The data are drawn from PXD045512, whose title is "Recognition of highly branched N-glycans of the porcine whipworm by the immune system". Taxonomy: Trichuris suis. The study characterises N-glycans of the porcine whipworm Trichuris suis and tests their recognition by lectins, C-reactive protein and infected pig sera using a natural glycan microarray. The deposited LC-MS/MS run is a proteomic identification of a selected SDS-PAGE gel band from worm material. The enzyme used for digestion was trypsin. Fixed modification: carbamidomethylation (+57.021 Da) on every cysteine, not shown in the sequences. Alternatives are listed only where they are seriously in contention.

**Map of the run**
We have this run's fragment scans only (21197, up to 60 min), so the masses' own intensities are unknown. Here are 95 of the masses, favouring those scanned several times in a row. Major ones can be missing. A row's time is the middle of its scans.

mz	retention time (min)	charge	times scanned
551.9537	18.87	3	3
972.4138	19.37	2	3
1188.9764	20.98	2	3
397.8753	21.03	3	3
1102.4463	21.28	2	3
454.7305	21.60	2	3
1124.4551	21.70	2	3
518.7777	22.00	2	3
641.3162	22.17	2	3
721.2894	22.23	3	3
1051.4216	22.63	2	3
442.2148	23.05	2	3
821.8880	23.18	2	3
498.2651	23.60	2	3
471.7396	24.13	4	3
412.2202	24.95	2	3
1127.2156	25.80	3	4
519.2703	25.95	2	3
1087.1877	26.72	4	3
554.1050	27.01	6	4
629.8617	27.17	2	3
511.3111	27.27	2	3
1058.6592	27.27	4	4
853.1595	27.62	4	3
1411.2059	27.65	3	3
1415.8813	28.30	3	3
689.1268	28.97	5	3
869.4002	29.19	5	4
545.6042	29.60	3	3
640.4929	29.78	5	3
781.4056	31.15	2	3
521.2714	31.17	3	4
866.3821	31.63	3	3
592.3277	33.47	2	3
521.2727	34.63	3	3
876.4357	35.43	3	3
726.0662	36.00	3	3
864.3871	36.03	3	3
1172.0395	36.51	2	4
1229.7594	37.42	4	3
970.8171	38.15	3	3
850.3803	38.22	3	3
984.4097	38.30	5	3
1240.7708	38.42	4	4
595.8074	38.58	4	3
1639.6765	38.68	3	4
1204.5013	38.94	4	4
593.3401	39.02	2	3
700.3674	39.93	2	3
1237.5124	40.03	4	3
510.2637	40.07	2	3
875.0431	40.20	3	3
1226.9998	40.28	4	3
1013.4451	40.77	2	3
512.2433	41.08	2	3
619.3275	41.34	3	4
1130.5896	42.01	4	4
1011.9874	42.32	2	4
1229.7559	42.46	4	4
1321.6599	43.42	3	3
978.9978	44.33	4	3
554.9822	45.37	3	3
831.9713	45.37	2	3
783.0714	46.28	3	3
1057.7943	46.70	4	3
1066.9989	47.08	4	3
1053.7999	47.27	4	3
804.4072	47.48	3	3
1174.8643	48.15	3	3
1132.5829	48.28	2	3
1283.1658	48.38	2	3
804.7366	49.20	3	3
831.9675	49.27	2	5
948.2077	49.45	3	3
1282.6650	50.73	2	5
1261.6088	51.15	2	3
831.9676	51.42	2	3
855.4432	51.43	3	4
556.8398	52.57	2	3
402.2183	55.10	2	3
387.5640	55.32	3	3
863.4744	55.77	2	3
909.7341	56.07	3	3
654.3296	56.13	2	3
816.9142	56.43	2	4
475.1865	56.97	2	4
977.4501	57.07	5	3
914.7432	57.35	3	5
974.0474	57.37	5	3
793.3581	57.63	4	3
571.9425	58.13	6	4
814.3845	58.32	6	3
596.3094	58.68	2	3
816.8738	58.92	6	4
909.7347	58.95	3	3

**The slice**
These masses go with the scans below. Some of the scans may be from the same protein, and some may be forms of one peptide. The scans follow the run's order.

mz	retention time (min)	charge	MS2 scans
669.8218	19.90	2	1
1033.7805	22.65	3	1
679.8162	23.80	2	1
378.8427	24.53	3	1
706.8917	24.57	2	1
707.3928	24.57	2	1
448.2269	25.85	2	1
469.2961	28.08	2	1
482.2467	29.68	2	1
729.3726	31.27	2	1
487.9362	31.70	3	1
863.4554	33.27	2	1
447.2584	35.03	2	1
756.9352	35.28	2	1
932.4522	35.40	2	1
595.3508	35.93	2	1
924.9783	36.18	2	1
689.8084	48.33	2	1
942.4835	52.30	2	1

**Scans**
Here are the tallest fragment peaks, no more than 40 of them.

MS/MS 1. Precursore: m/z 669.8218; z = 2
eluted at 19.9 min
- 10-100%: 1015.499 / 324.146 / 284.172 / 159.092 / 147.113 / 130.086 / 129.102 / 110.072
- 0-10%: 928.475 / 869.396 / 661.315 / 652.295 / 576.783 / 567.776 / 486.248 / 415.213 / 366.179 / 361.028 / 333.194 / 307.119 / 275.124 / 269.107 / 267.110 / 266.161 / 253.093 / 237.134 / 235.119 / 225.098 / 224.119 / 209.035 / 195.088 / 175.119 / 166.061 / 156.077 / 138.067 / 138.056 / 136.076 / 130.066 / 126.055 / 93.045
Shortlist:
- WHSSQVQAMHK (very strong, 99%)
Fragment matches: 110.072 imm(H), 129.102 y1-H2O, 130.086 y1-NH3, 147.113 y1, 159.092 imm(W), 225.098 internal HS, 266.161 y2-H2O, 269.107 internal MH, 284.172 y2, 324.146 b2, 415.213 y3, 486.248 y4, 567.776 y10-H2O(2+), 576.783 y10(2+), 661.315 precursor-NH3(2+), 928.475 y8, 1015.499 y9

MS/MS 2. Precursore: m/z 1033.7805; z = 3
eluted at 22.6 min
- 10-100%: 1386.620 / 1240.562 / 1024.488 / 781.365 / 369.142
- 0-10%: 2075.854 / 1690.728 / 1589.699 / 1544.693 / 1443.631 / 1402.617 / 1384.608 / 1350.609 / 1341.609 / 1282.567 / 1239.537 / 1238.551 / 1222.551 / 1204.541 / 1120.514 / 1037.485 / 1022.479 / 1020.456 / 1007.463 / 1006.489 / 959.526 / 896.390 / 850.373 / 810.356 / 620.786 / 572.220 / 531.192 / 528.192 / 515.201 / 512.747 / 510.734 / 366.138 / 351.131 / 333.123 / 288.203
Shortlist: no confident match

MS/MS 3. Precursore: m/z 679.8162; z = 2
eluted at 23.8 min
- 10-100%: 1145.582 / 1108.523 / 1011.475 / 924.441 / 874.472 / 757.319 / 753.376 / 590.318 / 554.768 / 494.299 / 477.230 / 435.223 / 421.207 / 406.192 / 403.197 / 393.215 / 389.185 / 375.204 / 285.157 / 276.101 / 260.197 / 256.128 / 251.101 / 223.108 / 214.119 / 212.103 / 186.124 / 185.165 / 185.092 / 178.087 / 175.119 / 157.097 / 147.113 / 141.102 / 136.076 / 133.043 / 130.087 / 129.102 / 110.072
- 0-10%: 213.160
Shortlist:
- YSPSGNYIASGDK (very strong, 99%)
Fragment matches: 129.102 y1-H2O, 130.087 y1-NH3, 136.076 imm(Y), 147.113 y1, 157.097 internal SP-CO, 185.092 internal SP, 223.108 a2, 251.101 b2, 406.192 y4, 435.223 internal YIAS, 477.230 y5, 554.768 y11(2+), 590.318 y6, 753.376 y7, 924.441 y9, 1011.475 y10, 1108.523 y11

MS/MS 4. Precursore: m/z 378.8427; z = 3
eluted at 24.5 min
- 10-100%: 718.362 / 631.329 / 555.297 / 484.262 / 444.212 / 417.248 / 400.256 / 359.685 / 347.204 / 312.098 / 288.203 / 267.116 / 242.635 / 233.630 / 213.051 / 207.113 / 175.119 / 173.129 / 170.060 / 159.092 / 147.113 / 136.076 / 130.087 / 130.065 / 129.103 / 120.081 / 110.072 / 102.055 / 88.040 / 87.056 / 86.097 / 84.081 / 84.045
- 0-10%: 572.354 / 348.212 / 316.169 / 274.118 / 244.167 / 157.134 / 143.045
Shortlist:
- NDWSFHTAR selected as M+1 (very strong, 99%)
Fragment matches: 87.056 a1, 88.040 imm(D), 110.072 imm(H), 120.081 imm(F), 159.092 imm(W), 175.119 y1, 213.051 b2-NH3, 233.630 y4-H2O(2+), 242.635 y4(2+), 274.118 internal WS, 316.169 y5(2+), 347.204 y3, 359.685 y6(2+), 444.212 y7-NH3(2+), 484.262 y4, 631.329 y5, 718.362 y6

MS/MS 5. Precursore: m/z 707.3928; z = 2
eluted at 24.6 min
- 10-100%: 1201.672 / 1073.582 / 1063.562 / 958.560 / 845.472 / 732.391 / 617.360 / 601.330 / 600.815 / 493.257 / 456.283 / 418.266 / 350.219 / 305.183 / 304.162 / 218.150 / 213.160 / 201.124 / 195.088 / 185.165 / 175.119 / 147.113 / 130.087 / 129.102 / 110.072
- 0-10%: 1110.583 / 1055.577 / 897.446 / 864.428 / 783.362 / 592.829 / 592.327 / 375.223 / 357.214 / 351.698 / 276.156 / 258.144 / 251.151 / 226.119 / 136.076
Shortlist:
- VLHGEASSTILSAK selected as M+1 (strong, 90%)
Fragment matches: 110.072 imm(H), 129.102 y1-H2O, 130.087 y1-NH3, 147.113 y1, 185.165 a2, 195.088 internal HG, 201.124 y2-NH3, 213.160 b2, 218.150 y2, 251.151 internal LH, 305.183 y3, 350.219 b3, 418.266 y4, 600.815 y12(2+), 864.428 b9-H2O, 1063.562 y11

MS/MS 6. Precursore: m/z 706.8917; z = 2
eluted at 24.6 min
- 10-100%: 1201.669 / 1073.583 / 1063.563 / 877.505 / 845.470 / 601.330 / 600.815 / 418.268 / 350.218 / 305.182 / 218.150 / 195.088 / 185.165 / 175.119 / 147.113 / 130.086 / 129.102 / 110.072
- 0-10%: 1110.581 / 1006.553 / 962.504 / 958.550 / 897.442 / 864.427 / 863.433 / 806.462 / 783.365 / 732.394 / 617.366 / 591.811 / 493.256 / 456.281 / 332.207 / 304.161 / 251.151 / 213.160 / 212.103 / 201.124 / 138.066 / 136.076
Shortlist:
- VLHGEASSTILSAK (very strong, 99%)
Fragment matches: 110.072 imm(H), 129.102 y1-H2O, 130.086 y1-NH3, 147.113 y1, 185.165 a2, 195.088 internal HG, 201.124 y2-NH3, 213.160 b2, 218.150 y2, 251.151 internal LH, 305.182 y3, 332.207 b3-H2O, 350.218 b3, 418.268 y4, 591.811 y12-H2O(2+), 600.815 y12(2+), 806.462 y8, 864.427 b9-H2O, 877.505 y9, 1063.563 y11

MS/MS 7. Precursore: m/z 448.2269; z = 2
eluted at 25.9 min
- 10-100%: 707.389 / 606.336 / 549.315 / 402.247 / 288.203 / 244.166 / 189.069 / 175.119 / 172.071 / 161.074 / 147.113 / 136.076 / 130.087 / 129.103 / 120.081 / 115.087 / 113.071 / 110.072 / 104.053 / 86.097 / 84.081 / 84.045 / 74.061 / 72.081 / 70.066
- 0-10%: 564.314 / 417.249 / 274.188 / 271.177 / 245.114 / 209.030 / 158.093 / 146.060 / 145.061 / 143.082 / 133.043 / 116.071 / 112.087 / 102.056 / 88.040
Shortlist:
- GMTGFGAVR (very strong, 99%)
Fragment matches: 72.081 imm(V), 74.061 imm(T), 104.053 imm(M), 112.087 imm(R-NH3), 120.081 imm(F), 158.093 y1-NH3, 161.074 a2, 175.119 y1, 189.069 b2, 274.188 y2, 402.247 y4, 549.315 y5, 606.336 y6, 707.389 y7

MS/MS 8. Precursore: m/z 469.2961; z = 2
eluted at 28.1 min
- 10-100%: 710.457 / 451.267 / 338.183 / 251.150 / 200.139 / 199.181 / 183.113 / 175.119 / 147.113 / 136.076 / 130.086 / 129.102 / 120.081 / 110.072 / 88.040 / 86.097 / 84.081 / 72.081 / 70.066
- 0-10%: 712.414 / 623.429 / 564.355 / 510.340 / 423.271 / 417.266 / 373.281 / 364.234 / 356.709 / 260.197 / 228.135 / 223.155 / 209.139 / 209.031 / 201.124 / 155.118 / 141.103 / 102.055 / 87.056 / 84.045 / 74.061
Shortlist:
- NLSLHLIK (very strong, 99%)
Fragment matches: 84.081 imm(K-NH3), 86.097 imm(L/I), 87.056 a1, 110.072 imm(H), 129.102 y1-H2O, 130.086 y1-NH3, 147.113 y1, 183.113 internal LS-H2O, 200.139 a2, 201.124 internal LS, 223.155 internal LH-CO, 228.135 b2, 251.150 internal LH, 260.197 y2, 338.183 internal SLH, 364.234 internal LHL, 373.281 y3, 451.267 internal LSLH, 510.340 y4, 623.429 y5, 710.457 y6

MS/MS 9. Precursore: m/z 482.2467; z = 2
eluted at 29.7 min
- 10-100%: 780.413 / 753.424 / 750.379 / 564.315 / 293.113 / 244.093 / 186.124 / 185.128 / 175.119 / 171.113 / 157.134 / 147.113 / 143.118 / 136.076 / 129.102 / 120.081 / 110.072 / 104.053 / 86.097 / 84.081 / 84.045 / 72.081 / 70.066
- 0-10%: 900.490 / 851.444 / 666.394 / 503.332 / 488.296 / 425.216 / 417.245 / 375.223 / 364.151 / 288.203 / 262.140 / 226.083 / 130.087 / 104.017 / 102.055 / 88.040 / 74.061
Shortlist:
- NVFDEAIR (very weak, 35%)
Fragment matches: 72.081 imm(V), 84.045 imm(E-H2O), 86.097 imm(L/I), 88.040 imm(D), 102.055 imm(E), 120.081 imm(F), 175.119 y1, 186.124 a2, 288.203 y2, 750.379 y6

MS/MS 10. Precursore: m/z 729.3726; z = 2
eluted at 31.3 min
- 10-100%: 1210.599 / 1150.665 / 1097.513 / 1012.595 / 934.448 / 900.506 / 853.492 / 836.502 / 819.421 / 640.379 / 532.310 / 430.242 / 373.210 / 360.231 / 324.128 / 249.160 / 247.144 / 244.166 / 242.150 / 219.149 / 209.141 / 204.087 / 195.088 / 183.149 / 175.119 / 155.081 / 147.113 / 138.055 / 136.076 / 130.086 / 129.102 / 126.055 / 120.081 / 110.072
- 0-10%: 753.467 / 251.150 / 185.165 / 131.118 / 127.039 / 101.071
Shortlist:
- VFLYDGTEGTNLK selected as M+1 (very strong, 99%)
Fragment matches: 120.081 imm(F), 129.102 y1-H2O, 130.086 y1-NH3, 136.076 imm(Y), 147.113 y1, 219.149 a2, 247.144 b2, 360.231 b3, 532.310 y5, 819.421 y8, 934.448 y9, 1097.513 y10, 1210.599 y11

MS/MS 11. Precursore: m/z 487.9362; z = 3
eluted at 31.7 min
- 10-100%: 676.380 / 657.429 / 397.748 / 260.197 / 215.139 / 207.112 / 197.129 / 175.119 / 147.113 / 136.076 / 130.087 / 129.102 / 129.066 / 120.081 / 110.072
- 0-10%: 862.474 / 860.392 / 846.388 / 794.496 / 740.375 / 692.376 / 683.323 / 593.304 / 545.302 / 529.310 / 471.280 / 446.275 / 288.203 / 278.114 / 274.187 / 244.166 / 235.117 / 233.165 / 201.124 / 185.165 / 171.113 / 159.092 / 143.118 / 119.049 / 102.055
Shortlist:
- EIYNFHANVLLK selected as M+1 (strong, 85%)
Fragment matches: 102.055 a1, 110.072 imm(H), 120.081 imm(F), 129.102 y1-H2O, 130.087 y1-NH3, 136.076 imm(Y), 147.113 y1, 215.139 a2, 260.197 y2, 278.114 internal YN, 397.748 y7(2+), 471.280 y8(2+), 657.429 y6, 794.496 y7

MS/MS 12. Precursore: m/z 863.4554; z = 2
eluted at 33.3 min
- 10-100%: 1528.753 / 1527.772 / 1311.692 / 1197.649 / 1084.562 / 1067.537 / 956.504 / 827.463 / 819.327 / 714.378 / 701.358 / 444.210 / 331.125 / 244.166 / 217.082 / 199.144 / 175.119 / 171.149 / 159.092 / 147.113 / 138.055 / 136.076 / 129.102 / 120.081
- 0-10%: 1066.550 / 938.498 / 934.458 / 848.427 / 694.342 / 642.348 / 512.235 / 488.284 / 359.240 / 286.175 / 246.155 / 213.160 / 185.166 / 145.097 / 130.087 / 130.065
Shortlist:
- VVSENLQELPEEIAR (very strong, 99%)
Fragment matches: 171.149 a2, 175.119 y1, 199.144 b2, 217.082 internal SE, 246.155 y2, 286.175 b3, 331.125 internal SEN, 359.240 y3, 444.210 internal SENL, 488.284 y4, 512.235 b5-NH3, 642.348 b6, 714.378 y6, 827.463 y7, 938.498 y8-H2O, 956.504 y8, 1066.550 y9-H2O, 1067.537 y9-NH3, 1084.562 y9, 1197.649 y10, 1311.692 y11, 1527.772 y13

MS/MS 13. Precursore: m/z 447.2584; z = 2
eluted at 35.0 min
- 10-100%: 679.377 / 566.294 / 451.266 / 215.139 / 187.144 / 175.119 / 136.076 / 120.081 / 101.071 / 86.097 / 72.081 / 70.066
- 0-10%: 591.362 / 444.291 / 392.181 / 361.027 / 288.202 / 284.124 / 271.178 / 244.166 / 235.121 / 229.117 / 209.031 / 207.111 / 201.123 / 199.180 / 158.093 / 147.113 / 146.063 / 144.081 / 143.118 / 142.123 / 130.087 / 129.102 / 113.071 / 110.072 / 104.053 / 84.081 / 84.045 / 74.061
Shortlist:
- TLLDYLR (very strong, 99%)
Fragment matches: 74.061 a1, 86.097 imm(L/I), 136.076 imm(Y), 158.093 y1-NH3, 175.119 y1, 187.144 a2, 201.123 internal LD-CO, 215.139 b2, 229.117 internal LD, 271.178 y2-NH3, 288.202 y2, 392.181 internal LDY, 451.266 y3, 566.294 y4, 679.377 y5

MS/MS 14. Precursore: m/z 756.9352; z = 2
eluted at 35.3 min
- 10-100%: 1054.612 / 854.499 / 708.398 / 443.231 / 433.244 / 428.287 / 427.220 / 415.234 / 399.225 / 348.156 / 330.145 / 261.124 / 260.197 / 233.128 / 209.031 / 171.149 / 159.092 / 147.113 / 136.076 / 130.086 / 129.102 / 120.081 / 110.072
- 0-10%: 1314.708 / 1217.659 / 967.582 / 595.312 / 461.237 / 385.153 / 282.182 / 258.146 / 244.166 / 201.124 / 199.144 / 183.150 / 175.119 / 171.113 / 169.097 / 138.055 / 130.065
Shortlist:
- VVPYSIPSLEPAIK (very strong, 99%)
Fragment matches: 129.102 y1-H2O, 130.086 y1-NH3, 136.076 imm(Y), 147.113 y1, 171.149 a2, 199.144 b2, 260.197 y2, 282.182 internal PAI, 330.145 internal PYS-H2O, 348.156 internal PYS, 427.220 internal PSLE, 428.287 y4, 461.237 internal PYSI, 595.312 internal PSLEPA, 854.499 y8, 967.582 y9, 1054.612 y10

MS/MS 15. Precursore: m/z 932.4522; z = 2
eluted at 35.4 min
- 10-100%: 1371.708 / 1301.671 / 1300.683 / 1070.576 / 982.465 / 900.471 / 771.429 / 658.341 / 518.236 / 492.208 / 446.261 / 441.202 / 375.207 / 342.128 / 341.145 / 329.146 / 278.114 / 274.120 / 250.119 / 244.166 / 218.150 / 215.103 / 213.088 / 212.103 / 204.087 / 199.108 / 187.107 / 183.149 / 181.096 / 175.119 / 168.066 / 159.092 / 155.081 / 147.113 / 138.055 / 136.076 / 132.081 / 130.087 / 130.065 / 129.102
Shortlist:
- DVNYATEGLELPDEVAK selected as M+1 (very strong, 99%)
Fragment matches: 129.102 y1-H2O, 130.087 y1-NH3, 136.076 imm(Y), 147.113 y1, 187.107 a2, 213.088 internal PD, 215.103 b2, 218.150 y2, 250.119 internal NY-CO, 278.114 internal NY, 329.146 b3, 342.128 internal PDE, 446.261 y4, 492.208 b4, 658.341 y6, 771.429 y7, 900.471 y8, 1070.576 y10, 1371.708 y13

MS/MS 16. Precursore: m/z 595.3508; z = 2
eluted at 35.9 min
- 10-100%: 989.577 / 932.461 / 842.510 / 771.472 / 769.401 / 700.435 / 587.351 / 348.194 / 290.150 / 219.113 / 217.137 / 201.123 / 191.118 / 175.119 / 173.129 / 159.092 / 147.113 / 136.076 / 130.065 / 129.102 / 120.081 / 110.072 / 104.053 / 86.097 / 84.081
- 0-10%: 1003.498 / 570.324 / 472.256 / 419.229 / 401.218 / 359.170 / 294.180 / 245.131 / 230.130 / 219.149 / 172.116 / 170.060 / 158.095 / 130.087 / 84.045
Shortlist:
- SIFAALPLTTR (very strong, 99%)
Fragment matches: 86.097 imm(L/I), 120.081 imm(F), 158.095 y1-NH3, 173.129 a2, 175.119 y1, 191.118 internal FA-CO, 201.123 b2, 219.113 internal FA, 290.150 internal FAA, 294.180 y5(2+), 348.194 b3, 401.218 b4-H2O, 419.229 b4, 472.256 b5-H2O, 570.324 y5-NH3, 587.351 y5, 700.435 y6, 771.472 y7, 842.510 y8, 989.577 y9

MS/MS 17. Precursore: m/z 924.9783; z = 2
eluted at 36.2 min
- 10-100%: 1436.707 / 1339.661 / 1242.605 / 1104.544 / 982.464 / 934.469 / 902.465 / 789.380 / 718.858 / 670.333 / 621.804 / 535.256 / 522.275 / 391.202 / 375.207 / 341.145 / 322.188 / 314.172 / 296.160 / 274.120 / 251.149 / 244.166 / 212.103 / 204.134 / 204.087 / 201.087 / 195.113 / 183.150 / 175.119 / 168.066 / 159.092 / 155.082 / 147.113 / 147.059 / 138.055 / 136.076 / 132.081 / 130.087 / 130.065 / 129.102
Shortlist:
- EALVPPPQDLPLMDEGK (very strong, 99%)
Fragment matches: 129.102 y1-H2O, 130.087 y1-NH3, 147.113 y1, 195.113 internal PP, 201.087 b2, 204.134 y2, 296.160 b3-H2O, 314.172 b3, 341.145 internal PQD, 621.804 y11(2+), 670.333 y12(2+), 718.858 y13(2+), 789.380 y7, 902.465 y8, 1242.605 y11, 1339.661 y12, 1436.707 y13

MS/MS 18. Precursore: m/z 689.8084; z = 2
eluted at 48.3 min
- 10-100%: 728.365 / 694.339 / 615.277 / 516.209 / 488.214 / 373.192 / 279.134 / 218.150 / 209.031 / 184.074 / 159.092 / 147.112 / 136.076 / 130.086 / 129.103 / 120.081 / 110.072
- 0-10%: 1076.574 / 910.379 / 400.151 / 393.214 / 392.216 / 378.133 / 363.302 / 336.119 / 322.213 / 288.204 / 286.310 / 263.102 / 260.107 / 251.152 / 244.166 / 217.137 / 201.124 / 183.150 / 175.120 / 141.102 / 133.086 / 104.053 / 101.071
Shortlist: no peptide assigned

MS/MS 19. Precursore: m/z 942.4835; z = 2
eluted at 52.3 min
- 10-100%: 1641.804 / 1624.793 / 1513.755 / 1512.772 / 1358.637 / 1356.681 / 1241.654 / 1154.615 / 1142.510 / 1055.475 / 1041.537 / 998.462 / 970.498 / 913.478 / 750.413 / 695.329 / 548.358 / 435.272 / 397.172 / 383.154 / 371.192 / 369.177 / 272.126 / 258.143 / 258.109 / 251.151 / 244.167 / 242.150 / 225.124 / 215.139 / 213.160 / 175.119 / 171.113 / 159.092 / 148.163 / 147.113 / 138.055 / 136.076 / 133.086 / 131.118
Shortlist: no confident match

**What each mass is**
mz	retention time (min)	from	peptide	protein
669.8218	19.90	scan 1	WHSSQVQAMHK	Actin-interacting protein 1 (A0A085NS88)
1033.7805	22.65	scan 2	unknown	-
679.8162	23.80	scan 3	YSPSGNYIASGDK	Actin-interacting protein 1 (A0A085NS88)
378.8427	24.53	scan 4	NDWSFHTAR selected as M+1	Actin-interacting protein 1 (A0A085NS88)
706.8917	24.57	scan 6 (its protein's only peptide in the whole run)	VLHGEASSTILSAK	FUN14 family protein (A0A085MC85) (rests on one peptide)
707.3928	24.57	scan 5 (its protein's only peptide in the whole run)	VLHGEASSTILSAK selected as M+1	FUN14 family protein (A0A085MC85) (rests on one peptide)
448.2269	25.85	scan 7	GMTGFGAVR	Calponin family repeat-containing domain protein (A0A085MHV1)
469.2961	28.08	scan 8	NLSLHLIK	Actin-interacting protein 1 (A0A085NS88)
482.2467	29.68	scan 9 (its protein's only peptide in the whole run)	NVFDEAIR (only a guess)	Ras family protein (A0A085LV35), if the peptide is right (rests on one peptide)
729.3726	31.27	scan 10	VFLYDGTEGTNLK selected as M+1	Actin-interacting protein 1 (A0A085NS88)
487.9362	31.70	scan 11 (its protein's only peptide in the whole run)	EIYNFHANVLLK selected as M+1	Muscle M-line assembly protein unc-89 (A0A085MLU7) (rests on one peptide)
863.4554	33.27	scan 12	VVSENLQELPEEIAR	Calponin family repeat-containing domain protein (A0A085MHV1)
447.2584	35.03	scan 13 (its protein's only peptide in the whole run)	TLLDYLR	Muscle M-line assembly protein unc-89 (A0A085MLU7) (rests on one peptide)
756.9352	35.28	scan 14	VVPYSIPSLEPAIK	Actin-interacting protein 1 (A0A085NS88)
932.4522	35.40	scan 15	DVNYATEGLELPDEVAK selected as M+1	Calponin family repeat-containing domain protein (A0A085MHV1)
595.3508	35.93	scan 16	SIFAALPLTTR	Actin-interacting protein 1 (A0A085NS88)
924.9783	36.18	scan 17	EALVPPPQDLPLMDEGK	Calponin family repeat-containing domain protein (A0A085MHV1)
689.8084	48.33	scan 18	unknown	-
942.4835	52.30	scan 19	unknown	-

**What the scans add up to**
- Scans 1, 3, 4, 8, 10, 14 and 16: 7 peptides of Actin-interacting protein 1 (M514_11619, A0A085NS88). These scans cover residues 7-17, 66-78, 213-225, 365-375, 474-481 and 510-532 of its 593 residues.
- Scans 7, 12, 15 and 17: 4 peptides of Calponin family repeat-containing domain protein (M513_02474, A0A085MHV1). These scans cover residues 136-150, 183-199, 363-379 and 399-407 of its 429 residues.
- Scans 11 and 13: 2 peptides of Muscle M-line assembly protein unc-89 (M513_00956, A0A085MLU7). These scans cover residues 204-215 and 277-283 of its 5453 residues.